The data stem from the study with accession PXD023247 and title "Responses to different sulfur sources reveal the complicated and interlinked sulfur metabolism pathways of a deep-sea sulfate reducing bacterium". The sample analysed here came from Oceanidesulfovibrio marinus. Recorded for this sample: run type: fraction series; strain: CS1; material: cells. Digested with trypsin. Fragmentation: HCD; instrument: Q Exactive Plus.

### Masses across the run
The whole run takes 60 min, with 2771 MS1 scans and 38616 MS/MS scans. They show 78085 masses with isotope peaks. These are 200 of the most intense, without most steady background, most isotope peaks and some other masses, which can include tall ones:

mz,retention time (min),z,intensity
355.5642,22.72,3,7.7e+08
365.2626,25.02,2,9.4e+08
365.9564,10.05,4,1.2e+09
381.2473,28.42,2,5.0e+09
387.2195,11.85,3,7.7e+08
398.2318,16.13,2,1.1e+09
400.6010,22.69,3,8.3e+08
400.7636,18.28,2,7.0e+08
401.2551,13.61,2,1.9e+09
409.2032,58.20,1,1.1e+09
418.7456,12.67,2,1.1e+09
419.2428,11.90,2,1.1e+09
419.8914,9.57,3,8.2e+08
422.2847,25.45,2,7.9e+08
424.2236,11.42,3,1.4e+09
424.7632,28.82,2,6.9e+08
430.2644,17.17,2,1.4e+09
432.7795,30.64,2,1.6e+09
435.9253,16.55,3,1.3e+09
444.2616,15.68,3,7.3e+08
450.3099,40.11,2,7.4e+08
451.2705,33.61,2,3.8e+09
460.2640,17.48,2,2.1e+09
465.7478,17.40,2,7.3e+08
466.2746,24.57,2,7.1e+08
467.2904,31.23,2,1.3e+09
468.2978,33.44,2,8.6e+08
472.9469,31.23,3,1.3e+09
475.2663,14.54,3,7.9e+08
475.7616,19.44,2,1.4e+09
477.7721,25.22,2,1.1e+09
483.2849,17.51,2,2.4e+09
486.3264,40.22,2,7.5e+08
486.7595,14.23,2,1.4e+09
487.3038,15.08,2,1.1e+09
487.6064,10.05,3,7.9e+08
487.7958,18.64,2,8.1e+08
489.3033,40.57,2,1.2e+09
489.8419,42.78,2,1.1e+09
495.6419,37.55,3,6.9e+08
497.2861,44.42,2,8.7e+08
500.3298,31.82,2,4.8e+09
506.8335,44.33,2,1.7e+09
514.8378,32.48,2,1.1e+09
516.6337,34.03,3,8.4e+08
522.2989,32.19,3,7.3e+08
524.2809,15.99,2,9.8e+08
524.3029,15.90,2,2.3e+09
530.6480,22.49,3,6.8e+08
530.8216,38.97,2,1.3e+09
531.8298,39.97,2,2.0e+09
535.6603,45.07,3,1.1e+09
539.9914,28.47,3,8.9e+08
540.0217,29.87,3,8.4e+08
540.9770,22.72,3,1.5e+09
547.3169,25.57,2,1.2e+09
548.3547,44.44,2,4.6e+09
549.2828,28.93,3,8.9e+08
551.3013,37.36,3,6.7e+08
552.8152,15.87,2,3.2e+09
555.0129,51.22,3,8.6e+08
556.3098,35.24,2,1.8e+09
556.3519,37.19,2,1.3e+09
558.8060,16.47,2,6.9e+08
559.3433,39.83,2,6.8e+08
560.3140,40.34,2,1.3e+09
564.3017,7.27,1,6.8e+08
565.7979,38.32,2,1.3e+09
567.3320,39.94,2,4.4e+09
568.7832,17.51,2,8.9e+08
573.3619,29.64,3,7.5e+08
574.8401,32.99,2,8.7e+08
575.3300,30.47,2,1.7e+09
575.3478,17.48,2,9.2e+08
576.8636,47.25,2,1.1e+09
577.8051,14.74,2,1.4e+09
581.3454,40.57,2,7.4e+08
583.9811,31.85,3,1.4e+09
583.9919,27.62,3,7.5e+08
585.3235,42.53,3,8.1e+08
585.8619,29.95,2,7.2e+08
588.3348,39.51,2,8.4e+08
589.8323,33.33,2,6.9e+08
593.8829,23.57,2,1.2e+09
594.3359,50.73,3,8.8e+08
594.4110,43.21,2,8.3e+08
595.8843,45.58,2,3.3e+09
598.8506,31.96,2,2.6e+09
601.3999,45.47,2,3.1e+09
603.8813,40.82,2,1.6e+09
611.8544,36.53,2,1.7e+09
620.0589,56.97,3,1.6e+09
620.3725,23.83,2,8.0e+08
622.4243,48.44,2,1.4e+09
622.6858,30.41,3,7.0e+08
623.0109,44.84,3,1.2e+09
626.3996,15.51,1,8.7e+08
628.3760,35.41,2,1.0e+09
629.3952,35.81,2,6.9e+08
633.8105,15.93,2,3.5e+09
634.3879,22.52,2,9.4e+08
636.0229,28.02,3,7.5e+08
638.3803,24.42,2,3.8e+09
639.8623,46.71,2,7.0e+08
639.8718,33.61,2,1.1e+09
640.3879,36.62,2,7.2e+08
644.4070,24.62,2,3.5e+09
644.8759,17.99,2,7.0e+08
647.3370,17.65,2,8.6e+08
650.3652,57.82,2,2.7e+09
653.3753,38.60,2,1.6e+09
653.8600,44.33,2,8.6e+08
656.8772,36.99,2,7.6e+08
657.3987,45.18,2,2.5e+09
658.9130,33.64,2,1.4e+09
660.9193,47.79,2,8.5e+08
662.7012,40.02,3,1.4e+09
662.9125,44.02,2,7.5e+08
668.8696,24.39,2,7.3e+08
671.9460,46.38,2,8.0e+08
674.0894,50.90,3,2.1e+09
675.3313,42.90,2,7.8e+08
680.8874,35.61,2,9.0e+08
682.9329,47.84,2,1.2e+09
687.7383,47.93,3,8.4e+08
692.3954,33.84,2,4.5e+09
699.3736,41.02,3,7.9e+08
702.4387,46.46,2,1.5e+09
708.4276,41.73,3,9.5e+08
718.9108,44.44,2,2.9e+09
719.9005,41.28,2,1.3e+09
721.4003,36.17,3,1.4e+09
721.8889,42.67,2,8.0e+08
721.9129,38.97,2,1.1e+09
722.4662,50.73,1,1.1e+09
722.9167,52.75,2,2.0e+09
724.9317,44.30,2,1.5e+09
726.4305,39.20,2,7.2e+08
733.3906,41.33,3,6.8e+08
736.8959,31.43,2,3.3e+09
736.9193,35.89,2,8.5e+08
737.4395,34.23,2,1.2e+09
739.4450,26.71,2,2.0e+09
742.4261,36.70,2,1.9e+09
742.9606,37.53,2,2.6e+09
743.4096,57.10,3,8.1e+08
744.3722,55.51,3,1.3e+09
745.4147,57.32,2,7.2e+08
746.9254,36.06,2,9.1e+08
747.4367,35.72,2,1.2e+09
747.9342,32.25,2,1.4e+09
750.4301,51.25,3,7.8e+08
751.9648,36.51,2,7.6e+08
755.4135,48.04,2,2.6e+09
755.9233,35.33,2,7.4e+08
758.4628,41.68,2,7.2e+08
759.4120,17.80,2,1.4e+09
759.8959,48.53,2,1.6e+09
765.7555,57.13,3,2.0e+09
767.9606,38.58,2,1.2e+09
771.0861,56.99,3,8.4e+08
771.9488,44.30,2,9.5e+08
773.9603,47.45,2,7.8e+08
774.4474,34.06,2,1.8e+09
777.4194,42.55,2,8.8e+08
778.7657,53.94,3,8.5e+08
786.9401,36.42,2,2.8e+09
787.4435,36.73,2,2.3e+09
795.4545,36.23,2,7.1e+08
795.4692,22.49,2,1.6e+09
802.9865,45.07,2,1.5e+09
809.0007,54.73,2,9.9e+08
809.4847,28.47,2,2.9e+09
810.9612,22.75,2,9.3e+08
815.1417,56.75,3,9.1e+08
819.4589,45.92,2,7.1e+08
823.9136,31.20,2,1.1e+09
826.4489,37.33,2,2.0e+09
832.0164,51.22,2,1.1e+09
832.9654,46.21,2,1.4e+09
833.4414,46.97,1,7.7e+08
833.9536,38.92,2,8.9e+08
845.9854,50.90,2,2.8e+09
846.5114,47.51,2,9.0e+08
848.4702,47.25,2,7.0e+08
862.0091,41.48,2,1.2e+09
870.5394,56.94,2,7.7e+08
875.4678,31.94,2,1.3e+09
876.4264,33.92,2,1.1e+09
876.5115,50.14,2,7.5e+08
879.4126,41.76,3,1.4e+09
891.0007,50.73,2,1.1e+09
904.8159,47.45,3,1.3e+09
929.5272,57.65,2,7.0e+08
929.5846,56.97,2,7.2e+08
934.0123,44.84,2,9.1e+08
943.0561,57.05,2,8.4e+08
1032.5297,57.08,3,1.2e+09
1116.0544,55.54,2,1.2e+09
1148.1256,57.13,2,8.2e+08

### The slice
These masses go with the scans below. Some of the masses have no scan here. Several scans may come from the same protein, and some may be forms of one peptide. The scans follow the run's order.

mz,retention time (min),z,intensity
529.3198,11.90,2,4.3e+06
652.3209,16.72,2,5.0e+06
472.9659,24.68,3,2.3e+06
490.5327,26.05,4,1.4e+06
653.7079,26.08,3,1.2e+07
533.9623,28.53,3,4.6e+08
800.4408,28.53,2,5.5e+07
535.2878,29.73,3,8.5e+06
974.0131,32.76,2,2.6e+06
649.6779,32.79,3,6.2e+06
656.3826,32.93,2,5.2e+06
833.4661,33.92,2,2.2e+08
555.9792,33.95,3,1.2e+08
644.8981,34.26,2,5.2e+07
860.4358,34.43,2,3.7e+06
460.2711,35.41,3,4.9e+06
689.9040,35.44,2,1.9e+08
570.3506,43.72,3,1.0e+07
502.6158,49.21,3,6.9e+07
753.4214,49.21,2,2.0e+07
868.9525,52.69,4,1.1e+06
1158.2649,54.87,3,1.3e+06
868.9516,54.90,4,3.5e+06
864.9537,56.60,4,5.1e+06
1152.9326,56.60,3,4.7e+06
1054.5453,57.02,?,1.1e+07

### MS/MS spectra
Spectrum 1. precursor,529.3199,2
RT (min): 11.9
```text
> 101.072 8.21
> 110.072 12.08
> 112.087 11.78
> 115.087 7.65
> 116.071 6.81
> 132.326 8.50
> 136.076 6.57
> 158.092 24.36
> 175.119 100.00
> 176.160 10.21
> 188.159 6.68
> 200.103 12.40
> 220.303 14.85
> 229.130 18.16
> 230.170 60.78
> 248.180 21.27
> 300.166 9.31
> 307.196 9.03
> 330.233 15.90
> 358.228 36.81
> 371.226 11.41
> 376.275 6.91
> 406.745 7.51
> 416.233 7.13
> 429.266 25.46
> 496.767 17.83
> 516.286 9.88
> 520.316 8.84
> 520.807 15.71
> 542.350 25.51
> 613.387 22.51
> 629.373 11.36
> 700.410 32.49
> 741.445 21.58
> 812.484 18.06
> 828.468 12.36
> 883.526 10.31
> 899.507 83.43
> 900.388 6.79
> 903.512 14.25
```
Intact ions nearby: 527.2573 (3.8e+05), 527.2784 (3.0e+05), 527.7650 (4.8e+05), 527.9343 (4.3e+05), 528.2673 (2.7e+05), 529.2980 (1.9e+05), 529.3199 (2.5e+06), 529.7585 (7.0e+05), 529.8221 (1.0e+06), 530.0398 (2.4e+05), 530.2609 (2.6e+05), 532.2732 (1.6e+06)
ID: [TMT6plex]-QAIAQAAR
Chance of being right: 0.99
Fragment assignments: [(175.119, "y1"), (230.170, "intact tag"), (358.228, "b1"), (700.410, "y7"), (542.350, "b3"), (429.266, "b2"), (158.092, "y1-NH3"), (613.387, "b4"), (741.445, "b5"), (229.130, "y2-NH3"), (812.484, "b6"), (330.233, "a1"), (520.807, "p-NH3 2+"), (200.103, "int. AQ"), (112.087, "immonium R-NH3"), (629.373, "y6"), (883.526, "b7"), (516.286, "y5"), (300.166, "y3-NH3"), (520.316, "p-H2O 2+"), (101.072, "immonium Q")]

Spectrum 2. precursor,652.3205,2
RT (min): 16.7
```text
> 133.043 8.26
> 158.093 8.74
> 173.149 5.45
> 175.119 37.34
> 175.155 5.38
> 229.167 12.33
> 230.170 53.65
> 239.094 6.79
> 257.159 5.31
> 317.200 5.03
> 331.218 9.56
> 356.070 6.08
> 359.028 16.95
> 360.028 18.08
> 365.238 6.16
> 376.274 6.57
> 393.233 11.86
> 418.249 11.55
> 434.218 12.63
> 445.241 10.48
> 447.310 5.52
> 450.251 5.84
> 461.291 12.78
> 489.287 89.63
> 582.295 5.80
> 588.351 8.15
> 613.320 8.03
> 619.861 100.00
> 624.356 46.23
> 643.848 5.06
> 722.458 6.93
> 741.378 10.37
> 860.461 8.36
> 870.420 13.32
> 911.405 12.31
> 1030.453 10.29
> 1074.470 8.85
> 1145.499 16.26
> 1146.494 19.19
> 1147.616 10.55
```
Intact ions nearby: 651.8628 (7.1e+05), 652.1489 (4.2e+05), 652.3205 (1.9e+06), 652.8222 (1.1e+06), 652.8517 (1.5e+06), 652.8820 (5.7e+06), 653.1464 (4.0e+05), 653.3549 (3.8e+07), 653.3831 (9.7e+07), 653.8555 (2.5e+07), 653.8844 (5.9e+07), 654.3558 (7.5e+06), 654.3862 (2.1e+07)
ID: [TMT6plex]-YGYQEC[Carbamidomethyl]VR
Chance of being right: 0.99
Fragment assignments: [(230.170, "intact tag"), (175.119, "y1"), (870.420, "b5"), (434.218, "y3"), (911.405, "y7"), (393.233, "b1"), (741.378, "b4"), (1030.453, "b6"), (158.093, "y1-NH3"), (133.043, "immonium C(cam)"), (613.320, "b3"), (365.238, "a1"), (450.251, "b2"), (257.159, "y2-NH3")]

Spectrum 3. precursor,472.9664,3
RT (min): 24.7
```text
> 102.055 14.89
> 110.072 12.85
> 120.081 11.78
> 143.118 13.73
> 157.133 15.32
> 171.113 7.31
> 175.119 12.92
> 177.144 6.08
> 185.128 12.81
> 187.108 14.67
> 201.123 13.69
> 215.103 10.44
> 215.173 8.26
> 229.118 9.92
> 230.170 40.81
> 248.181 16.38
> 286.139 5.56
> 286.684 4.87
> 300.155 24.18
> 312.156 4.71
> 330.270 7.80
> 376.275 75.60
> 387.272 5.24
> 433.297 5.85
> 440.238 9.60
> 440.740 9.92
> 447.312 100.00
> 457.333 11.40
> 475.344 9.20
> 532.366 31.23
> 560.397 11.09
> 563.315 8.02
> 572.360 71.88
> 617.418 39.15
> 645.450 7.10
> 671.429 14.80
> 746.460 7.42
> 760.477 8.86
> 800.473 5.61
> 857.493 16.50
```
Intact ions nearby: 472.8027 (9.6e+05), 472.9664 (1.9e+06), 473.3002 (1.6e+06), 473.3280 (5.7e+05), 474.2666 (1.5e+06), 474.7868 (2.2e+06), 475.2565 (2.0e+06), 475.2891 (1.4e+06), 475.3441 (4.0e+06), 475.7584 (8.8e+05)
ID: K[TMT6plex]VDVEGLAK[TMT6plex]
Chance of being right: 0.80
Lower-ranked matches: [TMT6plex]-KVDVEGLAK[TMT6plex] (0.20)
Fragment assignments (top candidate): [(447.312, "y2"), (376.275, "y1"), (572.360, "b3"), (230.170, "intact tag"), (617.418, "y4"), (300.155, "int. EGL"), (857.493, "b6"), (157.133, "int. LA-CO"), (102.055, "immonium E"), (671.429, "b4"), (187.108, "int. VD-CO"), (143.118, "int. GL-CO"), (201.123, "int. VE-CO"), (185.128, "int. LA"), (457.333, "b2"), (560.397, "y3"), (215.103, "int. VD"), (229.118, "int. VE"), (330.270, "a1"), (746.460, "y5"), (171.113, "int. GL"), (800.473, "b5"), (286.139, "int. VEG"), (286.684, "b3 2+")]

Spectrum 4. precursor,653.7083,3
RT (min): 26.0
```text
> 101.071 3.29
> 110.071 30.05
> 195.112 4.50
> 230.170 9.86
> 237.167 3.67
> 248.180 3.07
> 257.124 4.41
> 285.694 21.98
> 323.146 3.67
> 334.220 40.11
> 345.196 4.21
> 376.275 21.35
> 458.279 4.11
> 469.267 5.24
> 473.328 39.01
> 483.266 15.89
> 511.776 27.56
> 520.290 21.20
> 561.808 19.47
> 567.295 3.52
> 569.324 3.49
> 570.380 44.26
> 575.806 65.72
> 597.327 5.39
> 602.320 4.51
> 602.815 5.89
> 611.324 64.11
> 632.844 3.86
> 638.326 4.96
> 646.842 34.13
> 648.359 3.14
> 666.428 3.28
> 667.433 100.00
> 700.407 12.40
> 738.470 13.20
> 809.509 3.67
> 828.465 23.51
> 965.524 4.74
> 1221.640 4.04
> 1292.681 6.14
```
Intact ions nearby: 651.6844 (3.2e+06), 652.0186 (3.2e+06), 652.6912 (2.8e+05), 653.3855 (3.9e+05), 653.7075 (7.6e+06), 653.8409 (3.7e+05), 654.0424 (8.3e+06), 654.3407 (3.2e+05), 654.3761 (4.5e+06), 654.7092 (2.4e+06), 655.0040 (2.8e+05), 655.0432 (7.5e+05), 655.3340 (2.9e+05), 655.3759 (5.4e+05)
ID: [TMT6plex]-DLLEQHGQAAPPPK[TMT6plex]
Chance of being right: 0.99
Fragment assignments: [(667.433, "y4"), (575.806, "b8 2+"), (611.324, "b9 2+"), (570.380, "y3"), (334.220, "y4 2+"), (473.328, "y2"), (646.842, "b10 2+"), (110.071, "immonium H"), (511.776, "b7 2+"), (828.465, "b5"), (285.694, "y3 2+"), (376.275, "y1"), (483.266, "b6 2+"), (738.470, "y5"), (700.407, "b4"), (230.170, "intact tag"), (1292.681, "b10"), (602.815, "b9-NH3 2+"), (638.326, "b10-NH3 2+"), (965.524, "b6"), (602.320, "b9-H2O 2+"), (195.112, "int. PP"), (257.124, "int. GQA"), (345.196, "b1"), (458.279, "b2"), (1221.640, "b9"), (809.509, "y6"), (237.167, "y2 2+"), (323.146, "int. QHG"), (567.295, "b8-NH3 2+"), (101.071, "immonium Q")]

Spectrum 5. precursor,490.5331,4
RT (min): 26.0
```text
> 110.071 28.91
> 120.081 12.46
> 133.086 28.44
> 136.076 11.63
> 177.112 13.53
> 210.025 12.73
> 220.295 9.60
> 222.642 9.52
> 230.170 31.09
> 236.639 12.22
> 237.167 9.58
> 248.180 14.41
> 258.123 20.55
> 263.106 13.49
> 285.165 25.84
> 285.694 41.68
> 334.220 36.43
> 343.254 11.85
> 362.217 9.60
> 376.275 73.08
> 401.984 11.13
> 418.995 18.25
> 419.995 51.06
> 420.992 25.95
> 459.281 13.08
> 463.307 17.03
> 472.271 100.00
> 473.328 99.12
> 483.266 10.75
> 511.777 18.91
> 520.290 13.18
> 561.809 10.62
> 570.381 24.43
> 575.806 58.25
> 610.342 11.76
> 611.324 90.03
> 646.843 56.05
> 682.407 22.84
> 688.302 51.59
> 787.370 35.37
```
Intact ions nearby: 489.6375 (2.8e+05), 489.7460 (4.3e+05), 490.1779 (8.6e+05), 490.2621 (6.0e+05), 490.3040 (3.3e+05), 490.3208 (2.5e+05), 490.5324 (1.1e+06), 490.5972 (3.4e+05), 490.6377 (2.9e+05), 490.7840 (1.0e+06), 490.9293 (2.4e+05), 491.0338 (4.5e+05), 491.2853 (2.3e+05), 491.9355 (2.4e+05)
Same neutral mass as scan 4, at another charge and at about the same time. The peaks in common include that scan's b9 2+, b10 2+, y1, y2, y2 2+, y3, y3 2+ and y4 2+.
ID: [TMT6plex]-DLLEQHGQAAPPPK[TMT6plex]
Chance of being right: 0.99
Fragment assignments: [(473.328, "y2"), (611.324, "b9 2+"), (376.275, "y1"), (575.806, "b8 2+"), (646.843, "b10 2+"), (285.694, "y3 2+"), (334.220, "y4 2+"), (230.170, "intact tag"), (110.071, "immonium H"), (570.381, "y3"), (511.777, "b7 2+"), (483.266, "b6 2+"), (237.167, "y2 2+")]

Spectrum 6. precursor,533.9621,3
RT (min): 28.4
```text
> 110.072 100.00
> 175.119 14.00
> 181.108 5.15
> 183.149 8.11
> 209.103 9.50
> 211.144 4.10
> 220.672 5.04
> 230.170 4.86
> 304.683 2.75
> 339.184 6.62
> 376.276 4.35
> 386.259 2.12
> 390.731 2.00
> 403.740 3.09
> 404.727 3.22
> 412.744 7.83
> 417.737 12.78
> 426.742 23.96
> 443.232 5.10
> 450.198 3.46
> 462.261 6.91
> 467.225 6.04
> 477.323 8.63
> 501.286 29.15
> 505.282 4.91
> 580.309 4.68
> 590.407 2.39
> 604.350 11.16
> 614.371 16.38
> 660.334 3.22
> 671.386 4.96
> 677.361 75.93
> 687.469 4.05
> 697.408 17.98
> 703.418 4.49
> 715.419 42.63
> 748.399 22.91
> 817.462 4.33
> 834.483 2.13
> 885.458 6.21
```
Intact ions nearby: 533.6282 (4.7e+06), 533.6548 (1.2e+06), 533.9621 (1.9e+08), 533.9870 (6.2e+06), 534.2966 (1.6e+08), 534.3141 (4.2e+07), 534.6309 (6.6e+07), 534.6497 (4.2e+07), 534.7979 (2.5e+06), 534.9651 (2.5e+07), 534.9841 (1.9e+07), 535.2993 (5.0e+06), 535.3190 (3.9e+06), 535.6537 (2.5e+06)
ID: [TMT6plex]-GVDITHAPIYER
Chance of being right: 0.99
Fragment assignments: [(110.072, "immonium H"), (677.361, "y5"), (715.419, "b5"), (501.286, "b3"), (426.742, "b6 2+"), (748.399, "y6"), (697.408, "b5-H2O"), (614.371, "b4"), (175.119, "y1"), (417.737, "b6-H2O 2+"), (209.103, "int. HA"), (183.149, "int. PI-CO"), (462.261, "b7 2+"), (339.184, "y5 2+"), (885.458, "y7"), (467.225, "y3"), (181.108, "int. HA-CO"), (443.232, "y7 2+"), (230.170, "intact tag"), (580.309, "y4"), (211.144, "int. PI"), (450.198, "y3-NH3"), (660.334, "y5-NH3"), (386.259, "b2")]

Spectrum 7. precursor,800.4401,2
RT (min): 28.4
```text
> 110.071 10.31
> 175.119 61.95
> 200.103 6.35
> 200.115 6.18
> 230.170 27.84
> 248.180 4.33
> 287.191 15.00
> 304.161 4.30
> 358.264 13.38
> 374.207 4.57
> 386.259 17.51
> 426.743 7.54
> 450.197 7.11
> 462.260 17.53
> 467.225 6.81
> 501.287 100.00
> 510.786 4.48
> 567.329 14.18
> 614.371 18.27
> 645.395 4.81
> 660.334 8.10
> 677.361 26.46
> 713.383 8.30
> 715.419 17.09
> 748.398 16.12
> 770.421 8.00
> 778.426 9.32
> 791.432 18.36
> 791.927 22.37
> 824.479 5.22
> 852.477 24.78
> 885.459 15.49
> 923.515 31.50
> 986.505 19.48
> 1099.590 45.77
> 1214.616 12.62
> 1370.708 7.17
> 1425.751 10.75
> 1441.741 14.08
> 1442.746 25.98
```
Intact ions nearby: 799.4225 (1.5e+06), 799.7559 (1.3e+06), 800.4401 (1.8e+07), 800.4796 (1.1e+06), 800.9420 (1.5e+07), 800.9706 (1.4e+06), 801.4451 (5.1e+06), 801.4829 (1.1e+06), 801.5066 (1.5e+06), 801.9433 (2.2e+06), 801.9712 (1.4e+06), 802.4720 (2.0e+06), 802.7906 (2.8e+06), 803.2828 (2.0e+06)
The same neutral mass as scan 6, at another charge and at about the same time. Recurring here: scan 6's b5, b6 2+, b7 2+, y1, y3, y5, y6 and y7.
ID: [TMT6plex]-GVDITHAPIYER
Chance of being right: 0.99
Fragment assignments: [(501.287, "b3"), (175.119, "y1"), (1099.590, "y9"), (923.515, "b7"), (230.170, "intact tag"), (677.361, "y5"), (852.477, "b6"), (791.927, "p-NH3 2+"), (986.505, "y8"), (791.432, "p-H2O 2+"), (614.371, "b4"), (462.260, "b7 2+"), (386.259, "b2"), (715.419, "b5"), (748.398, "y6"), (885.459, "y7"), (287.191, "b1"), (567.329, "b9 2+"), (358.264, "a2"), (1214.616, "y10"), (1425.751, "b11"), (110.071, "immonium H"), (713.383, "b11 2+"), (660.334, "y5-NH3"), (426.743, "b6 2+"), (450.197, "y3-NH3"), (467.225, "y3"), (824.479, "a6"), (374.207, "int. PIY"), (510.786, "b8 2+"), (304.161, "y2")]

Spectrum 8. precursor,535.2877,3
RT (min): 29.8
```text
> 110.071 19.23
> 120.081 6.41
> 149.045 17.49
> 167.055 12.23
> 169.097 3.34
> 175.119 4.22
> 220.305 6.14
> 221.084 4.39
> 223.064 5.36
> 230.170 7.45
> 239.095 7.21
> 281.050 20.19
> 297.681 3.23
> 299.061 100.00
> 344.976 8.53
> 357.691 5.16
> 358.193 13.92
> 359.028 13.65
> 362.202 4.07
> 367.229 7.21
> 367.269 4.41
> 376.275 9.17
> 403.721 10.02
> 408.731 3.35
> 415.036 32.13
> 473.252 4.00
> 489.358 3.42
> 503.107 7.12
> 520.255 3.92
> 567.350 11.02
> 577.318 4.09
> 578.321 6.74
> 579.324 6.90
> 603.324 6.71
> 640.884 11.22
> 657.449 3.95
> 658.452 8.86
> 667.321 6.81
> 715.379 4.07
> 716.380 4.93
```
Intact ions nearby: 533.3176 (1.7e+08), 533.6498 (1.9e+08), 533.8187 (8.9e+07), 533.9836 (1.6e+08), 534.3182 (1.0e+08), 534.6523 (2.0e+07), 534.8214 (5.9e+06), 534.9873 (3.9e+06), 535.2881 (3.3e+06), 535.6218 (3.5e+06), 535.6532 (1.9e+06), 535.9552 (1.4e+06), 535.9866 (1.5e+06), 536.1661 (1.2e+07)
ID: [TMT6plex]-HLGGETLFM[Oxidation]TPR
Chance of being right: 0.99
Fragment assignments: [(110.071, "immonium H"), (403.721, "b6-H2O 2+"), (230.170, "intact tag"), (367.229, "b1"), (667.321, "y5"), (603.324, "y5-CH4SO"), (120.081, "immonium F"), (175.119, "y1"), (362.202, "b5 2+"), (520.255, "y4"), (297.681, "b4 2+")]

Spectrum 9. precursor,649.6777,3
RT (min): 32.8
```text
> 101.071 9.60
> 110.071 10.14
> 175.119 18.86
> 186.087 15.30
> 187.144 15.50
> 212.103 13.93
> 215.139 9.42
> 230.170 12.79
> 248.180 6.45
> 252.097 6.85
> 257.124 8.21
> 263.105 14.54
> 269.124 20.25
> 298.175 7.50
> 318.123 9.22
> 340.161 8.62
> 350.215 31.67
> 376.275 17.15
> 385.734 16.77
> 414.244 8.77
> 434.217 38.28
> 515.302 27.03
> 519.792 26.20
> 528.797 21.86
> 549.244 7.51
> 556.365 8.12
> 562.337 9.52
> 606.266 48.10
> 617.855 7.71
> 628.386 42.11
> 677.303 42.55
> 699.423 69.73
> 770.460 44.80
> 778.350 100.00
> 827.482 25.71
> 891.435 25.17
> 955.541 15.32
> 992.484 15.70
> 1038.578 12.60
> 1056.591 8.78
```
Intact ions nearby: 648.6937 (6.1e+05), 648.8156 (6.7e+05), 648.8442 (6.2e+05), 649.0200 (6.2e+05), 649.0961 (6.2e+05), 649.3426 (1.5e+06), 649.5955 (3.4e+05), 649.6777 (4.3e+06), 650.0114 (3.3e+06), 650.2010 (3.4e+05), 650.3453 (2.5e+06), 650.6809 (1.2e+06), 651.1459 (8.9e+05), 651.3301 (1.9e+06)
ID: [TMT6plex]-GVEIAAGQTITAGDVC[Carbamidomethyl]R
Chance of being right: 0.99
Fragment assignments: [(778.350, "y7"), (699.423, "b5"), (606.266, "y5"), (770.460, "b6"), (677.303, "y6"), (628.386, "b4"), (434.217, "y3"), (515.302, "b3"), (827.482, "b7"), (891.435, "y8"), (175.119, "y1"), (992.484, "y9"), (187.144, "int. TI-CO"), (955.541, "b8"), (186.087, "int. GQ"), (230.170, "intact tag"), (1038.578, "b9-H2O"), (101.071, "immonium Q"), (215.139, "int. TI"), (318.123, "y2-NH3"), (1056.591, "b9"), (257.124, "int. AGQ"), (549.244, "y4")]

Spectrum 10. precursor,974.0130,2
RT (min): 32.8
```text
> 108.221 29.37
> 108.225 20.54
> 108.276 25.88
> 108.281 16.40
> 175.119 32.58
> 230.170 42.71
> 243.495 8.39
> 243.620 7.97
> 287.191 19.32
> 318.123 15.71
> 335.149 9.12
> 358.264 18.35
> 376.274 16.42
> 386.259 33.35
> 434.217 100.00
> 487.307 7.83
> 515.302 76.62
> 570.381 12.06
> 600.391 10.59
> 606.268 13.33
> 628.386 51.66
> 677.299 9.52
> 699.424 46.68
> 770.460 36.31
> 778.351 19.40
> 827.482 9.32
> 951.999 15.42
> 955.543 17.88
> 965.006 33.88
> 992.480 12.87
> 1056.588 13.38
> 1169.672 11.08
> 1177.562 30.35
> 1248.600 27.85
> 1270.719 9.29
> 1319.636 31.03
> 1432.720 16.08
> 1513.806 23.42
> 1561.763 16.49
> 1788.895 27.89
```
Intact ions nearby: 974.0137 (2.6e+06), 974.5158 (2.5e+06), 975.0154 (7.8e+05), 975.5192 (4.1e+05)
The same neutral mass as scan 9, in a different charge state and at about the same time. The peaks in common include that scan's b8, b9, y1, y3, y5, y6, y7 and y9.
ID: [TMT6plex]-GVEIAAGQTITAGDVC[Carbamidomethyl]R
Chance of being right: 0.99
Fragment assignments: [(434.217, "y3"), (515.302, "b3"), (628.386, "b4"), (699.424, "b5"), (230.170, "intact tag"), (770.460, "b6"), (965.006, "p-H2O 2+"), (386.259, "b2"), (175.119, "y1"), (1319.636, "y13"), (1177.562, "y11"), (1248.600, "y12"), (1513.806, "b14"), (778.351, "y7"), (287.191, "b1"), (358.264, "a2"), (955.543, "b8"), (1561.763, "y15"), (1432.720, "y14"), (318.123, "y2-NH3"), (1056.588, "b9"), (606.268, "y5"), (992.480, "y9"), (1169.672, "b10"), (600.391, "a4"), (677.299, "y6"), (827.482, "b7"), (1270.719, "b11"), (335.149, "y2"), (487.307, "a3")]

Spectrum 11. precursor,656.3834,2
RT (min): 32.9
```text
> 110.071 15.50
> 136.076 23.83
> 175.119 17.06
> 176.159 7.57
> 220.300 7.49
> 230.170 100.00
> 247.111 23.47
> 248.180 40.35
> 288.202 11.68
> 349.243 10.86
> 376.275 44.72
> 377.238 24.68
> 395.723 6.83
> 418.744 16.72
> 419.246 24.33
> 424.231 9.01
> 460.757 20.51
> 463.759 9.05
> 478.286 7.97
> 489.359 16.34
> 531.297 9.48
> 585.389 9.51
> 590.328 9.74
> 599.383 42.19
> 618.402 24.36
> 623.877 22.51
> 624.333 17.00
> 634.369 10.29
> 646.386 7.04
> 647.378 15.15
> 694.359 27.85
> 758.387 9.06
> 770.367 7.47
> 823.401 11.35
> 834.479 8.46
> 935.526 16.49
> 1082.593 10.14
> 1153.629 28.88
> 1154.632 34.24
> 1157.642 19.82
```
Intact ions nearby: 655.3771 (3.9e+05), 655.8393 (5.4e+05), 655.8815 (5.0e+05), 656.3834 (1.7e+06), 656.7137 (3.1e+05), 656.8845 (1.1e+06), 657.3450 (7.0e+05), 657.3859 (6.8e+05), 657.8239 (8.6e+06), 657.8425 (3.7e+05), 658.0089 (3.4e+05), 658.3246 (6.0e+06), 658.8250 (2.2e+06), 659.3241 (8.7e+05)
ID: [TMT6plex]-FTTDELK[TMT6plex]
Chance of being right: 0.99
Fragment assignments: [(230.170, "intact tag"), (376.275, "y1"), (694.359, "b4"), (377.238, "b1"), (618.402, "y3"), (935.526, "y6"), (489.359, "y2"), (647.378, "p-H2O 2+"), (823.401, "b5"), (349.243, "a1"), (834.479, "y5"), (478.286, "b2")]

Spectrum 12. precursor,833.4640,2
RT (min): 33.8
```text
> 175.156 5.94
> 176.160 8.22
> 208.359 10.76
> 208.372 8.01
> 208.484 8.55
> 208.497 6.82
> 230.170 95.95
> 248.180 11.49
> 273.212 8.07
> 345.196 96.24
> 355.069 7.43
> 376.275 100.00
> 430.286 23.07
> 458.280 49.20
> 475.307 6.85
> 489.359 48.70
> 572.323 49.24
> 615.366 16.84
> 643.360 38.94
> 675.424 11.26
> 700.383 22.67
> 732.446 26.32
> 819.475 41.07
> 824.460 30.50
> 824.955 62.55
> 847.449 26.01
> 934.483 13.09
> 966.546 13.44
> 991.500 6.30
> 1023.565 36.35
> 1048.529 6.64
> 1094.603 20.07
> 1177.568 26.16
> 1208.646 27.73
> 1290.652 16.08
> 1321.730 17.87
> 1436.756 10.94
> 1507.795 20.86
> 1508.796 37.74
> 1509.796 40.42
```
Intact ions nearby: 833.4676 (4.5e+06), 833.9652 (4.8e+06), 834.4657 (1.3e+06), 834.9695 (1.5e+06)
ID: [TMT6plex]-DINAGFSGGEIK[TMT6plex]
Chance of being right: 0.99
Fragment assignments: [(376.275, "y1"), (345.196, "b1"), (230.170, "intact tag"), (824.955, "p-NH3 2+"), (572.323, "b3"), (458.280, "b2"), (489.359, "y2"), (819.475, "y6"), (643.360, "b4"), (1023.565, "y8"), (824.460, "p-H2O 2+"), (1208.646, "y10"), (732.446, "y5"), (1177.568, "b10"), (847.449, "b6"), (430.286, "a2"), (700.383, "b5"), (1094.603, "y9"), (1321.730, "y11"), (615.366, "a4"), (1290.652, "b11"), (966.546, "y7"), (934.483, "b7"), (675.424, "y4"), (1048.529, "b9"), (991.500, "b8")]

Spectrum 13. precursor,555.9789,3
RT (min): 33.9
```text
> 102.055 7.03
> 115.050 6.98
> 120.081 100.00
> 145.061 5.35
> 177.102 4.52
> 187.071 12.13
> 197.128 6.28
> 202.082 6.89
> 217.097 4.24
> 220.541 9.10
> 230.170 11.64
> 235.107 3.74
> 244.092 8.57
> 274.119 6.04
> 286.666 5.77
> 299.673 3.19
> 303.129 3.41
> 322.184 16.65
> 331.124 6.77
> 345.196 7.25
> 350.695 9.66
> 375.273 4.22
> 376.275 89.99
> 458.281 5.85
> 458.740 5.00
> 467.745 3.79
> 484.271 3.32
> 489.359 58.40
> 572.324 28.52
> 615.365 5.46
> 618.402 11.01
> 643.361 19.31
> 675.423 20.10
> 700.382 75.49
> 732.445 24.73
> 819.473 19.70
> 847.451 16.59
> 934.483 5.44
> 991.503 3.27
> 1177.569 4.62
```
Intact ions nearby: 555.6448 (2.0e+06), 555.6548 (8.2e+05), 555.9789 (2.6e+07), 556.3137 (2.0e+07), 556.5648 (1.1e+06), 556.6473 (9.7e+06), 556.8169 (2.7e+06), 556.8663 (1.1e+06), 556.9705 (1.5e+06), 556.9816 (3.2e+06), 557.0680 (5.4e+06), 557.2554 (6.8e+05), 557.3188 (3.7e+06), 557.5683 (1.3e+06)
The same neutral mass as scan 12, at another charge and at about the same time. Shared peaks include that scan's b7, b8, b10, y1, y2, y4, y5 and y6.
ID: [TMT6plex]-DINAGFSGGEIK[TMT6plex]
Chance of being right: 0.99
Fragment assignments: [(120.081, "immonium F"), (376.275, "y1"), (700.382, "b5"), (489.359, "y2"), (572.324, "b3"), (732.445, "y5"), (675.423, "y4"), (819.473, "y6"), (643.361, "b4"), (847.451, "b6"), (187.071, "int. GE"), (230.170, "intact tag"), (618.402, "y3"), (244.092, "int. GGE"), (345.196, "b1"), (102.055, "immonium E"), (115.050, "int. GG"), (202.082, "int. SGG"), (331.124, "int. SGGE"), (458.281, "b2"), (615.365, "a4"), (934.483, "b7"), (145.061, "int. SG"), (1177.569, "b10"), (217.097, "int. FS-H2O"), (235.107, "int. FS"), (991.503, "b8")]

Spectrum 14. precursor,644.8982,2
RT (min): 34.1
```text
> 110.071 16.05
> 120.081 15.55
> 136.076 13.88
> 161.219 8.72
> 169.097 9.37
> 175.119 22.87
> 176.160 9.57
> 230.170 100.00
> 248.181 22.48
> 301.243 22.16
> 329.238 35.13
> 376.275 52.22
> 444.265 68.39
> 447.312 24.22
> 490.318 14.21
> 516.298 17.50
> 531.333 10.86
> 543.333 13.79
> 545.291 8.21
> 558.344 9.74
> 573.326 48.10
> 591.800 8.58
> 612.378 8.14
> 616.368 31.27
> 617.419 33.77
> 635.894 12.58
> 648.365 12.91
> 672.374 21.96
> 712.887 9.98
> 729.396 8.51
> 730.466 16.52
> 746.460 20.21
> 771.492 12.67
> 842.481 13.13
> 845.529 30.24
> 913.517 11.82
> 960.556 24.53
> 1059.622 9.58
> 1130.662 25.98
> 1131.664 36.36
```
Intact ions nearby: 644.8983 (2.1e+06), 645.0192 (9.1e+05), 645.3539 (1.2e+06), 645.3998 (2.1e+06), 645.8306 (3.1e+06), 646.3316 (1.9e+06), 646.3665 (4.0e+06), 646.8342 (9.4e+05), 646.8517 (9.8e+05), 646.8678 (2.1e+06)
ID: [TMT6plex]-VDVEGLAK[TMT6plex]
Chance of being right: 0.99
Fragment assignments: [(230.170, "intact tag"), (444.265, "b2"), (376.275, "y1"), (329.238, "b1"), (617.419, "y4"), (845.529, "y6"), (960.556, "y7"), (447.312, "y2"), (301.243, "a1"), (672.374, "b4"), (746.460, "y5"), (543.333, "b3"), (842.481, "b6"), (635.894, "p-H2O 2+"), (913.517, "b7"), (729.396, "b5")]

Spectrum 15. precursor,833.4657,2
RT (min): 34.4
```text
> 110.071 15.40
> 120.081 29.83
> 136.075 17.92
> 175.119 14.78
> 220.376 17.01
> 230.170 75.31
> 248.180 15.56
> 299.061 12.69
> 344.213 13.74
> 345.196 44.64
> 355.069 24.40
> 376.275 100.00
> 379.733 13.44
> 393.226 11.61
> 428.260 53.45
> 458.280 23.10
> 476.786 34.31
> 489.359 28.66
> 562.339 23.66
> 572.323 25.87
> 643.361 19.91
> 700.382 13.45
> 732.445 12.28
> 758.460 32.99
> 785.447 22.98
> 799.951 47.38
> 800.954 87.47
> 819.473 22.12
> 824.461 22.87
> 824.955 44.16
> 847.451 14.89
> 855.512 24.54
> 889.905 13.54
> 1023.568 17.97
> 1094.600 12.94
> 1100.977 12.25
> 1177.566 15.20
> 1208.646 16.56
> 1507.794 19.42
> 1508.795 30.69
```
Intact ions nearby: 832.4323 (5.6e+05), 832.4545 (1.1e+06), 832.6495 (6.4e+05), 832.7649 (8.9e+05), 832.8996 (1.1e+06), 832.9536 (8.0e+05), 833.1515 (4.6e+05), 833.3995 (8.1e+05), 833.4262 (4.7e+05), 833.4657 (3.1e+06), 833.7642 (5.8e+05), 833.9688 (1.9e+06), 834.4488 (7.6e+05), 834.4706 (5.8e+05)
Same neutral mass as scan 13, at another charge. The peaks in common include scan 13's b4, b5, b6, b10, y1, y2, y5 and y6.
ID: [TMT6plex]-DINAGFSGGEIK[TMT6plex]
Chance of being right: 0.99
Fragment assignments: [(376.275, "y1"), (230.170, "intact tag"), (345.196, "b1"), (824.955, "p-NH3 2+"), (120.081, "immonium F"), (489.359, "y2"), (572.323, "b3"), (458.280, "b2"), (824.461, "p-H2O 2+"), (819.473, "y6"), (643.361, "b4"), (1023.568, "y8"), (1208.646, "y10"), (1177.566, "b10"), (847.451, "b6"), (700.382, "b5"), (1094.600, "y9"), (732.445, "y5")]

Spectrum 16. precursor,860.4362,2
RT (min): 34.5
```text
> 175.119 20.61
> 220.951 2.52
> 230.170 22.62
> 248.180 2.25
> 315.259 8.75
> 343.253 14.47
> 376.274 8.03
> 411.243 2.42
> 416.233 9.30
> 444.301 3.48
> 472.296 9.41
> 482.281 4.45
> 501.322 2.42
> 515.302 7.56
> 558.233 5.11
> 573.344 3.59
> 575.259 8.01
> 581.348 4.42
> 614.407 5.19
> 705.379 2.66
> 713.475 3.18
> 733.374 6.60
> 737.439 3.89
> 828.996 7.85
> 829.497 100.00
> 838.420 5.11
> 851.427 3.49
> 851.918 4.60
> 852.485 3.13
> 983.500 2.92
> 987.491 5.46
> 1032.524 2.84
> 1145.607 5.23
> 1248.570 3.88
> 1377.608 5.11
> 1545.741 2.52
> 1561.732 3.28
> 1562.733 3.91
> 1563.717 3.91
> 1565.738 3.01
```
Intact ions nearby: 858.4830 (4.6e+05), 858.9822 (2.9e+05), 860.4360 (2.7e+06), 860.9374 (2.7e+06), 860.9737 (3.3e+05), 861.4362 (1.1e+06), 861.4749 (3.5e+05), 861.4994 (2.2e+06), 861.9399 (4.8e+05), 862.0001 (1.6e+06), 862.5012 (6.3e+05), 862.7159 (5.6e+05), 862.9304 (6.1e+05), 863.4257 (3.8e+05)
ID: [TMT6plex]-IETC[Carbamidomethyl]PTTLPGMDR
Chance of being right: 0.99
Fragment assignments: [(230.170, "intact tag"), (175.119, "y1"), (343.253, "b1"), (472.296, "b2"), (315.259, "a1"), (575.259, "y5"), (733.374, "b4"), (987.491, "y9"), (1145.607, "b8"), (1377.608, "y12"), (558.233, "y5-NH3"), (851.918, "p-NH3 2+"), (1248.570, "y11"), (573.344, "b3"), (851.427, "p-H2O 2+"), (444.301, "a2"), (1032.524, "b7"), (705.379, "a4"), (1545.741, "b12")]

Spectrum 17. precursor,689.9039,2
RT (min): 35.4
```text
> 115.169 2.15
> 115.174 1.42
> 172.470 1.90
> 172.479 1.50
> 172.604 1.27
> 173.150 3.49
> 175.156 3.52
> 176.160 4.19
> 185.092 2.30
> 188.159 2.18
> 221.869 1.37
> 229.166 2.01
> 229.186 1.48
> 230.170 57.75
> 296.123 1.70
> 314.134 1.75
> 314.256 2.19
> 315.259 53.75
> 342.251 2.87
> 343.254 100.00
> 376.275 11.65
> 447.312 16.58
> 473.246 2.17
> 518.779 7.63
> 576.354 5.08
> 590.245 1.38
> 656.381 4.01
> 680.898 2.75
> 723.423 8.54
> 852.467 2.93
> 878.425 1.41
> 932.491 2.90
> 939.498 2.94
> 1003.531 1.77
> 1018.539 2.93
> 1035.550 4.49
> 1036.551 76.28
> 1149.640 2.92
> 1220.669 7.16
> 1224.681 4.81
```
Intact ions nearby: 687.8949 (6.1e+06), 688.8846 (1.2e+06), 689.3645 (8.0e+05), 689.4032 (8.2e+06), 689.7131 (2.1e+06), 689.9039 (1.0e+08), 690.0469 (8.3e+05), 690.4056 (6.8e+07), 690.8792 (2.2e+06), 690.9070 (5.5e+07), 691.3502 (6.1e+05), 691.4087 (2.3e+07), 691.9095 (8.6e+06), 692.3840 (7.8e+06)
ID: [TMT6plex]-IPSEFEAK[TMT6plex]
Chance of being right: 0.99
Fragment assignments: [(343.254, "b1"), (1036.551, "y7"), (230.170, "intact tag"), (315.259, "a1"), (447.312, "y2"), (376.275, "y1"), (723.423, "y4"), (518.779, "y7 2+"), (576.354, "y3"), (656.381, "b4"), (939.498, "y6"), (852.467, "y5"), (1018.539, "y7-H2O"), (932.491, "b6"), (680.898, "p-H2O 2+"), (185.092, "int. PS"), (1003.531, "b7"), (314.134, "int. PSE"), (296.123, "int. PSE-H2O"), (590.245, "int. PSEFE")]

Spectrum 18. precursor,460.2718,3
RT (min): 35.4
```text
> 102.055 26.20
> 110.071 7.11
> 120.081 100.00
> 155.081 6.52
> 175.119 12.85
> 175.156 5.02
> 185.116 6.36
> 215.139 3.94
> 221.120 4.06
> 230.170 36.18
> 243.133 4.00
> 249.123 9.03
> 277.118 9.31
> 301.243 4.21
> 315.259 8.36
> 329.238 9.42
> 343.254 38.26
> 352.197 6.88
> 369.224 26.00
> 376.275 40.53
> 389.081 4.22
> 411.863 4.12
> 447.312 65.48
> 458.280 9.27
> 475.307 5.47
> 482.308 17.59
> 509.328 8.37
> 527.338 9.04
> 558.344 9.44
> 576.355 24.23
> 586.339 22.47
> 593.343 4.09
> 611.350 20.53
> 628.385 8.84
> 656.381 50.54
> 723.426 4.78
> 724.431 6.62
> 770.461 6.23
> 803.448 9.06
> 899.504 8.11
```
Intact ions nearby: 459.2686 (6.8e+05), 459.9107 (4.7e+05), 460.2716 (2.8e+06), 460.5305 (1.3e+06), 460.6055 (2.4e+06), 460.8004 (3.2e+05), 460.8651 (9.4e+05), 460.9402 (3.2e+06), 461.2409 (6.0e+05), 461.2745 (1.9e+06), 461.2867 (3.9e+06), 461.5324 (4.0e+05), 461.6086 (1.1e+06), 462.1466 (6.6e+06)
The same neutral mass as scan 17, at another charge and at about the same time. Recurring here: that scan's b1, b4, y1, y2, y3 and y4.
ID: [TMT6plex]-IPSEFEAK[TMT6plex]
Chance of being right: 0.99
Fragment assignments: [(120.081, "immonium F"), (447.312, "y2"), (656.381, "b4"), (376.275, "y1"), (343.254, "b1"), (230.170, "intact tag"), (102.055, "immonium E"), (576.355, "y3"), (558.344, "y3-H2O"), (277.118, "int. EF"), (803.448, "b5"), (527.338, "b3"), (249.123, "int. EF-CO"), (628.385, "a4"), (509.328, "b3-H2O"), (315.259, "a1"), (723.426, "y4")]
Apparently also in the isolation window: [TMT6plex]-VEQALELPPR (3+, m/z 460.94): y1 175.119, y3 369.224, b2 458.280, y4 482.308, b3 586.339, y5 611.350, y6 724.431, b5 770.461, b6 899.504

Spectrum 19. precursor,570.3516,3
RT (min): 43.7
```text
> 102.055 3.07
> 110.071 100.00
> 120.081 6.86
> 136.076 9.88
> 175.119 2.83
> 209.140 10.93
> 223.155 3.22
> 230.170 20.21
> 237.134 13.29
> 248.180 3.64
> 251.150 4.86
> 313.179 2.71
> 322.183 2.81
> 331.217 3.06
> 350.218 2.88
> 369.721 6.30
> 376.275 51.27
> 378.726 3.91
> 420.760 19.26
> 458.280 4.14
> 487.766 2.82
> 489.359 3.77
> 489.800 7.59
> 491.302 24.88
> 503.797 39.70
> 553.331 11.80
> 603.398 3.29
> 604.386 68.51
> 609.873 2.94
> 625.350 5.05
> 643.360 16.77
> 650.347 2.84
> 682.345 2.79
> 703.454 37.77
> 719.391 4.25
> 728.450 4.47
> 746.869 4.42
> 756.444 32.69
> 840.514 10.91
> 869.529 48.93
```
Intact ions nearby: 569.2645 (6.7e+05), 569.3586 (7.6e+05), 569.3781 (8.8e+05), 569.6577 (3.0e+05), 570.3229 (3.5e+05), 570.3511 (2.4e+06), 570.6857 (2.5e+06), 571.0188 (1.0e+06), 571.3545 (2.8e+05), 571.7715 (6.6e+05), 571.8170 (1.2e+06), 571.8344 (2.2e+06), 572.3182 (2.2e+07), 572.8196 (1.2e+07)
ID: [TMT6plex]-TGPGTLLHVLDK[TMT6plex]
Chance of being right: 0.99
Fragment assignments: [(110.071, "immonium H"), (604.386, "y3"), (376.275, "y1"), (869.529, "b7"), (503.797, "b8 2+"), (703.454, "y4"), (756.444, "b6"), (491.302, "y2"), (230.170, "intact tag"), (420.760, "y5 2+"), (643.360, "b5"), (237.134, "int. HV"), (553.331, "b9 2+"), (209.140, "int. HV-CO"), (840.514, "y5"), (625.350, "b5-H2O"), (251.150, "int. LH"), (728.450, "a6"), (223.155, "int. LH-CO"), (331.217, "b1"), (609.873, "b10 2+"), (350.218, "int. LHV")]

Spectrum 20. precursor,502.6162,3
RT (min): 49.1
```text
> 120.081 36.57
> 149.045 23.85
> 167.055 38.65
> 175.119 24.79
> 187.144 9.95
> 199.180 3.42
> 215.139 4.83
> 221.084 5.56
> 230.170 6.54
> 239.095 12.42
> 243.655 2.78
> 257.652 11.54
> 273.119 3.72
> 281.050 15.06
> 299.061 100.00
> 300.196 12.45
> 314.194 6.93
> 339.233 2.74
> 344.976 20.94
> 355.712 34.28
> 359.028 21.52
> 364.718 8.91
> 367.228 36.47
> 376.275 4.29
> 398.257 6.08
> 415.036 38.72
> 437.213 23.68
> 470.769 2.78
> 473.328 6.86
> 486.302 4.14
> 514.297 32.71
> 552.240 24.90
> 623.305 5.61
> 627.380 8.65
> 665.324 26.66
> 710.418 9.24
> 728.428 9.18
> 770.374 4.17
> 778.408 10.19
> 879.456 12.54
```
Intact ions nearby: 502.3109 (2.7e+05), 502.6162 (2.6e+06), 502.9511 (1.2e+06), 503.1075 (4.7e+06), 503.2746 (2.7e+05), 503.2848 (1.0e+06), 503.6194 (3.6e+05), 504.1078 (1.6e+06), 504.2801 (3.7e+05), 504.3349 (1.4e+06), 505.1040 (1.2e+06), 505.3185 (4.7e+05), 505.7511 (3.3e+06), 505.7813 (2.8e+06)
ID: [TMT6plex]-HFLTLLDFDR
Chance of being right: 0.99
Fragment assignments: [(120.081, "immonium F"), (367.228, "b1"), (355.712, "b4-H2O 2+"), (514.297, "b2"), (665.324, "y5"), (552.240, "y4"), (175.119, "y1"), (437.213, "y3"), (879.456, "y7"), (257.652, "b2 2+"), (778.408, "y6"), (187.144, "int. LT-CO"), (710.418, "b4-H2O"), (728.428, "b4"), (364.718, "b4 2+"), (627.380, "b3"), (314.194, "b3 2+"), (230.170, "intact tag"), (215.139, "int. LT"), (486.302, "a2"), (273.119, "y2-NH3"), (339.233, "a1")]

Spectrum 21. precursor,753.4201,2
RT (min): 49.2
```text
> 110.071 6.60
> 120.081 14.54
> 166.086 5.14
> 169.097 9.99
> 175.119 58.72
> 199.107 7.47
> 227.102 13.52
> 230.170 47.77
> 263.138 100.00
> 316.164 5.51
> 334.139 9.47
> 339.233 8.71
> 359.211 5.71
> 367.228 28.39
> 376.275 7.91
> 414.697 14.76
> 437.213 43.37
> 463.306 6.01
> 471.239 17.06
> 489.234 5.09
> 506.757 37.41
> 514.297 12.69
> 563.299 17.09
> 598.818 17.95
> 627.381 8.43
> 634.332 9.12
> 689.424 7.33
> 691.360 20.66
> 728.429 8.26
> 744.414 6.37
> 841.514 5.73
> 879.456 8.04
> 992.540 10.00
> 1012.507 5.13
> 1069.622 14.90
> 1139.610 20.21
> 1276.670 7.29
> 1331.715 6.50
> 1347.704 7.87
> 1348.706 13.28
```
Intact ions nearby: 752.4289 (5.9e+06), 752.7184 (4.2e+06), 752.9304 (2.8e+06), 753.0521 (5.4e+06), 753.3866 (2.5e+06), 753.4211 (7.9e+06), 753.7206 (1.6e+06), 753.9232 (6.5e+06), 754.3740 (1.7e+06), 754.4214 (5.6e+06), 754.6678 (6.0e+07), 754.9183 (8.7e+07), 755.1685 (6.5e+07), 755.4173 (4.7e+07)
The same neutral mass as scan 20, in a different charge state and at about the same time. The peaks in common include that scan's b1, b2, b3, b4, y1, y3 and y7.
ID: [TMT6plex]-HFLTLLDFDR
Chance of being right: 0.99
Fragment assignments: [(175.119, "y1"), (230.170, "intact tag"), (437.213, "y3"), (367.228, "b1"), (1139.610, "y9"), (1069.622, "b7"), (120.081, "immonium F"), (514.297, "b2"), (992.540, "y8"), (339.233, "a1"), (627.381, "b3"), (728.429, "b4"), (879.456, "y7"), (110.071, "immonium H"), (1331.715, "b9"), (744.414, "p-H2O 2+"), (841.514, "b5")]

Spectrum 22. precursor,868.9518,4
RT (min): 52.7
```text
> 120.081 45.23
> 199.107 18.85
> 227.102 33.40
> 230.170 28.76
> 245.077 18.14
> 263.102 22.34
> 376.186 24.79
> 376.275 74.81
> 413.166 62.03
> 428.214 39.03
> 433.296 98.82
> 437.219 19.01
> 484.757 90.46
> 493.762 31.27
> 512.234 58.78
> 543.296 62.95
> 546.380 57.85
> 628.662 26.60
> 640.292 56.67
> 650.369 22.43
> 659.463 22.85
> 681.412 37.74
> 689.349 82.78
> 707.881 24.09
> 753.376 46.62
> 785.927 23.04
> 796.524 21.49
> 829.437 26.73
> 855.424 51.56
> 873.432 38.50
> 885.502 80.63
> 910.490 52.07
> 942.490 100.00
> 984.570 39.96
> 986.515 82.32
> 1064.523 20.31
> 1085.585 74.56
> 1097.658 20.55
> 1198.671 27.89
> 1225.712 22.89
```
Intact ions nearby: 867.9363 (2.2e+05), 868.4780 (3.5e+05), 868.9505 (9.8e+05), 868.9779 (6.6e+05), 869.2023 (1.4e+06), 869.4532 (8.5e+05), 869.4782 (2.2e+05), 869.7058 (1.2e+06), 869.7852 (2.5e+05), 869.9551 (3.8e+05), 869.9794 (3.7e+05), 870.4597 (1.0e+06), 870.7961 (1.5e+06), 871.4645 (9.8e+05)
ID: [TMT6plex]-MAQEPSLVLFDEPESGVDLENM[Oxidation]HLIGK[TMT6plex]
Chance of being right: 0.99
Fragment assignments: [(942.490, "y15 2+"), (433.296, "y2"), (689.349, "b4"), (986.515, "b7"), (376.275, "y1"), (1085.585, "b8"), (546.380, "y3"), (910.490, "y15-CH4SO 2+"), (855.424, "b6-H2O"), (120.081, "immonium F"), (873.432, "b6"), (227.102, "int. EP"), (230.170, "intact tag"), (1198.671, "b9"), (829.437, "y13 2+"), (628.662, "y15 3+"), (376.186, "int. LFD"), (707.881, "y10 2+"), (785.927, "y12 2+"), (659.463, "y4"), (650.369, "y9 2+"), (263.102, "int. FD"), (796.524, "y5"), (1064.523, "y17 2+"), (199.107, "int. EP-CO"), (245.077, "int. DE")]

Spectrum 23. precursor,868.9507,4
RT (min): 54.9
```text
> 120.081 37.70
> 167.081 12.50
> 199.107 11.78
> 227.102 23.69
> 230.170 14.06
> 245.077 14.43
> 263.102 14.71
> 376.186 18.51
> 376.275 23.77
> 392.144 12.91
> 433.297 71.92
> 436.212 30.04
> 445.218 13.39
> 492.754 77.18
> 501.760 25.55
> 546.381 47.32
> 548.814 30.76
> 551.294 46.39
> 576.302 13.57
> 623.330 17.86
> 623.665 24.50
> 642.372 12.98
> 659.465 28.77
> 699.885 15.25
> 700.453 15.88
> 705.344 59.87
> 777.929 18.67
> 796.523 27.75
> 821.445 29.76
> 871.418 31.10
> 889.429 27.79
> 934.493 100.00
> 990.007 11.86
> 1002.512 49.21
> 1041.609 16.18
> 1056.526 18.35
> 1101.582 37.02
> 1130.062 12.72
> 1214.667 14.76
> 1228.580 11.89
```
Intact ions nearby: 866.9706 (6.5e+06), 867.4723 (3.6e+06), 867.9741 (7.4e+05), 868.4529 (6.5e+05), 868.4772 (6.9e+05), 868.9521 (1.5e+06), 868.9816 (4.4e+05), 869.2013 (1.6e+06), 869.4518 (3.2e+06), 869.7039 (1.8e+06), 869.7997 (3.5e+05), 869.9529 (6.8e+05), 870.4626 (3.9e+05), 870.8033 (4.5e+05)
Same precursor as scan 22, but 2 min later. A modification may sit on another residue here, which would move the fragments between the two sites. Shared peaks include scan 22's y1, y2, y3, y4 and y5.
ID: [TMT6plex]-M[Oxidation]AQEPSLVLFDEPESGVDLENMHLIGK[TMT6plex]
Chance of being right: 0.99
Fragment assignments: [(934.493, "y15 2+"), (433.297, "y2"), (705.344, "b4"), (1002.512, "b7"), (546.381, "y3"), (120.081, "immonium F"), (1101.582, "b8"), (871.418, "b6-H2O"), (821.445, "y13 2+"), (659.465, "y4"), (889.429, "b6"), (796.523, "y5"), (623.665, "y15 3+ 13C"), (376.275, "y1"), (227.102, "int. EP"), (777.929, "y12 2+"), (376.186, "int. LFD"), (1056.526, "y17 2+"), (623.330, "y15 3+"), (1041.609, "y7"), (699.885, "y10 2+"), (1214.667, "b9"), (263.102, "int. FD"), (245.077, "int. DE"), (230.170, "intact tag"), (576.302, "b3"), (642.372, "y9 2+"), (392.144, "int. FDE"), (1130.062, "y18 2+"), (990.007, "y16-H2O 2+"), (199.107, "int. EP-CO")]

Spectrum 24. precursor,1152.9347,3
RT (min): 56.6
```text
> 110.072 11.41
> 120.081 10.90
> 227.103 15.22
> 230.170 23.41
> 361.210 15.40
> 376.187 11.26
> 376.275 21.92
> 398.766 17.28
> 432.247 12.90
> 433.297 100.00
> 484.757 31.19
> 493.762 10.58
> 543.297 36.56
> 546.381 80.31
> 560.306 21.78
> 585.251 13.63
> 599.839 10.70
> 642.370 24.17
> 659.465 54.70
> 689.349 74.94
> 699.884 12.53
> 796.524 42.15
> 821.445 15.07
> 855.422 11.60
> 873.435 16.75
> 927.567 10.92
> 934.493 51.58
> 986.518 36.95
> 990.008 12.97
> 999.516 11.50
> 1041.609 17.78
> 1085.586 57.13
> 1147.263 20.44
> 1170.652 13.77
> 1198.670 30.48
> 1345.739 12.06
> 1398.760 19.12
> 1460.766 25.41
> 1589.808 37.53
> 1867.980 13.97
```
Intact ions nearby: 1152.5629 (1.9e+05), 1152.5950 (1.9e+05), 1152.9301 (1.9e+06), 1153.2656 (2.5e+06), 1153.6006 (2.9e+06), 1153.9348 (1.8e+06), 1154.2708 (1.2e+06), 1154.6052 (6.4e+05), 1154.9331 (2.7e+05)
Compared with scan 23, this peptide measures about 15.99 Da lighter. The peaks in common include scan 23's y3, y4, y5, y7, y9 2+, y10 2+, y13 2+ and y15 2+. Moved by the same mass: that scan's b3 to 560.306, b4 to 689.349, b6 to 873.435, b7 to 986.518, b8 to 1085.586.
ID: [TMT6plex]-MAQEPSLVLFDEPESGVDLENMHLIGK[TMT6plex]
Chance of being right: 0.99
Fragment assignments: [(433.297, "y2"), (546.381, "y3"), (689.349, "b4"), (1085.586, "b8"), (659.465, "y4"), (934.493, "y15 2+"), (796.524, "y5"), (1589.808, "b12"), (986.518, "b7"), (1198.670, "b9"), (1460.766, "b11"), (642.370, "y9 2+"), (230.170, "intact tag"), (376.275, "y1"), (560.306, "b3"), (1147.263, "p-NH3 3+"), (1398.760, "y10"), (1041.609, "y7"), (398.766, "y5 2+"), (873.435, "b6"), (361.210, "b1"), (227.103, "int. EP"), (821.445, "y13 2+"), (1867.980, "y15"), (1170.652, "y8"), (585.251, "int. PESGVD"), (990.008, "y16-H2O 2+"), (432.247, "b2"), (699.884, "y10 2+"), (1345.739, "b10"), (855.422, "b6-H2O"), (110.072, "immonium H"), (376.187, "int. LFD"), (927.567, "y6"), (120.081, "immonium F")]

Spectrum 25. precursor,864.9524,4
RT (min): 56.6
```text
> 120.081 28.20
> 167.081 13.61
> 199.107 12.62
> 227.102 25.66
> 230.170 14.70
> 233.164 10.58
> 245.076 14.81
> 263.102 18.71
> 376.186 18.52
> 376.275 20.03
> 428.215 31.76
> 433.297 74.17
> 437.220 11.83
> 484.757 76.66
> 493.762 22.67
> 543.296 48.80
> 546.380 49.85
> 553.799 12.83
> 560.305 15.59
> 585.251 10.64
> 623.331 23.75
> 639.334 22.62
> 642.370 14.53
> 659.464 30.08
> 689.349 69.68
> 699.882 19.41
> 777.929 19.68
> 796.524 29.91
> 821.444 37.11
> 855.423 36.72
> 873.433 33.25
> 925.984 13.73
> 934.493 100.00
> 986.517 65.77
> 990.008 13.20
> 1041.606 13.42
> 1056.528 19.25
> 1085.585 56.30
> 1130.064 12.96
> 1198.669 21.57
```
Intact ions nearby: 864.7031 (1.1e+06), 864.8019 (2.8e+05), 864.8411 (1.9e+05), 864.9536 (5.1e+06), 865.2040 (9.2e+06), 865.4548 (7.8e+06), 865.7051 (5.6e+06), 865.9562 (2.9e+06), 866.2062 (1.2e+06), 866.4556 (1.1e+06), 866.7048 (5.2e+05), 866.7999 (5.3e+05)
The same neutral mass as scan 24, in a different charge state and at about the same time. The peaks in common include scan 24's y3, y4, y5, y7, y9 2+, y10 2+, y13 2+ and y15 2+.
ID: [TMT6plex]-MAQEPSLVLFDEPESGVDLENMHLIGK[TMT6plex]
Chance of being right: 0.99
Fragment assignments: [(934.493, "y15 2+"), (433.297, "y2"), (689.349, "b4"), (986.517, "b7"), (1085.585, "b8"), (546.380, "y3"), (821.444, "y13 2+"), (855.423, "b6-H2O"), (873.433, "b6"), (659.464, "y4"), (796.524, "y5"), (120.081, "immonium F"), (227.102, "int. EP"), (623.331, "y15 3+"), (1198.669, "b9"), (376.275, "y1"), (777.929, "y12 2+"), (699.882, "y10 2+"), (1056.528, "y17 2+"), (263.102, "int. FD"), (376.186, "int. LFD"), (560.305, "b3"), (245.076, "int. DE"), (230.170, "intact tag"), (642.370, "y9 2+"), (925.984, "y15-NH3 2+"), (1041.606, "y7"), (990.008, "y16-H2O 2+"), (1130.064, "y18 2+"), (199.107, "int. EP-CO"), (585.251, "int. PESGVD")]

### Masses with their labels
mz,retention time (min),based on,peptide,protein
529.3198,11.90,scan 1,[TMT6plex]-QAIAQAAR,Trehalose-binding protein (A0ABX6NEU7)
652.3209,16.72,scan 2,[TMT6plex]-YGYQEC[Carbamidomethyl]VR,ABC transporter ATP-binding protein (A0A6P1ZJG6)
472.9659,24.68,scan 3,K[TMT6plex]VDVEGLAK[TMT6plex] (site uncertain),ABC transporter ATP-binding protein (A0A6P1ZJG6)
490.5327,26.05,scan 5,[TMT6plex]-DLLEQHGQAAPPPK[TMT6plex],mutS
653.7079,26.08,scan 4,[TMT6plex]-DLLEQHGQAAPPPK[TMT6plex],mutS
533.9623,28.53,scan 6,[TMT6plex]-GVDITHAPIYER,ABC transporter ATP-binding protein (A0A6P1ZJG6)
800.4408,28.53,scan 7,[TMT6plex]-GVDITHAPIYER,ABC transporter ATP-binding protein (A0A6P1ZJG6)
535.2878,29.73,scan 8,[TMT6plex]-HLGGETLFM[Oxidation]TPR,argF
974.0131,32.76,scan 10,[TMT6plex]-GVEIAAGQTITAGDVC[Carbamidomethyl]R,Trehalose-binding protein (A0ABX6NEU7)
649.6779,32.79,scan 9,[TMT6plex]-GVEIAAGQTITAGDVC[Carbamidomethyl]R,Trehalose-binding protein (A0ABX6NEU7)
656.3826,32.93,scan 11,[TMT6plex]-FTTDELK[TMT6plex],mutS
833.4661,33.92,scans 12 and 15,[TMT6plex]-DINAGFSGGEIK[TMT6plex],ABC transporter ATP-binding protein (A0A6P1ZJG6)
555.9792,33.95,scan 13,[TMT6plex]-DINAGFSGGEIK[TMT6plex],ABC transporter ATP-binding protein (A0A6P1ZJG6)
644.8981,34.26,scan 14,[TMT6plex]-VDVEGLAK[TMT6plex],ABC transporter ATP-binding protein (A0A6P1ZJG6)
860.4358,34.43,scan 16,[TMT6plex]-IETC[Carbamidomethyl]PTTLPGMDR,mutS
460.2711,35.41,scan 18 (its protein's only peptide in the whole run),[TMT6plex]-IPSEFEAK[TMT6plex],ArsR family transcriptional regulator (A0A6P1ZC63) (rests on one peptide)
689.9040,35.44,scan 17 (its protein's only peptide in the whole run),[TMT6plex]-IPSEFEAK[TMT6plex],ArsR family transcriptional regulator (A0A6P1ZC63) (rests on one peptide)
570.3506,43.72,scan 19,[TMT6plex]-TGPGTLLHVLDK[TMT6plex],mutS
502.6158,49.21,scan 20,[TMT6plex]-HFLTLLDFDR,argF
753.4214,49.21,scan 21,[TMT6plex]-HFLTLLDFDR,argF
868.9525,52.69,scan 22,[TMT6plex]-MAQEPSLVLFDEPESGVDLENM[Oxidation]HLIGK[TMT6plex],ABC transporter ATP-binding protein (A0A6P1ZJG6)
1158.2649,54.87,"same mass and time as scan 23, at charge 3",[TMT6plex]-M[Oxidation]AQEPSLVLFDEPESGVDLENMHLIGK[TMT6plex],ABC transporter ATP-binding protein (A0A6P1ZJG6)
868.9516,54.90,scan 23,[TMT6plex]-M[Oxidation]AQEPSLVLFDEPESGVDLENMHLIGK[TMT6plex],ABC transporter ATP-binding protein (A0A6P1ZJG6)
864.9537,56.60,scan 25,[TMT6plex]-MAQEPSLVLFDEPESGVDLENMHLIGK[TMT6plex],ABC transporter ATP-binding protein (A0A6P1ZJG6)
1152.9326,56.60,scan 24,[TMT6plex]-MAQEPSLVLFDEPESGVDLENMHLIGK[TMT6plex],ABC transporter ATP-binding protein (A0A6P1ZJG6)
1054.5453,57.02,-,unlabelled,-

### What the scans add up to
- Scans 1, 9 and 10: 2 peptides of Trehalose-binding protein (E8L03_06380, A0ABX6NEU7). These scans cover residues 237-253 and 434-441 of its 557 residues.
- Scans 2, 3, 6, 7, 12, 13, 14, 15, 22, 23, 24 and 25: 6 peptides of ABC transporter ATP-binding protein (DQK91_11760, A0A6P1ZJG6). These scans cover residues 64-75, 107-115, 126-137, 145-171 and 242-249 of its 252 residues.
- Scans 4, 5, 11, 16 and 19: 4 peptides of DNA mismatch repair protein MutS (mutS, A0ABX6NBZ0). These scans cover residues 287-298, 384-397, 510-516 and 825-837 of its 894 residues.
- Scans 8, 20 and 21: 2 peptides of Ornithine carbamoyltransferase (argF, A0ABX6NEA0). These scans cover residues 4-13 and 62-73 of its 300 residues.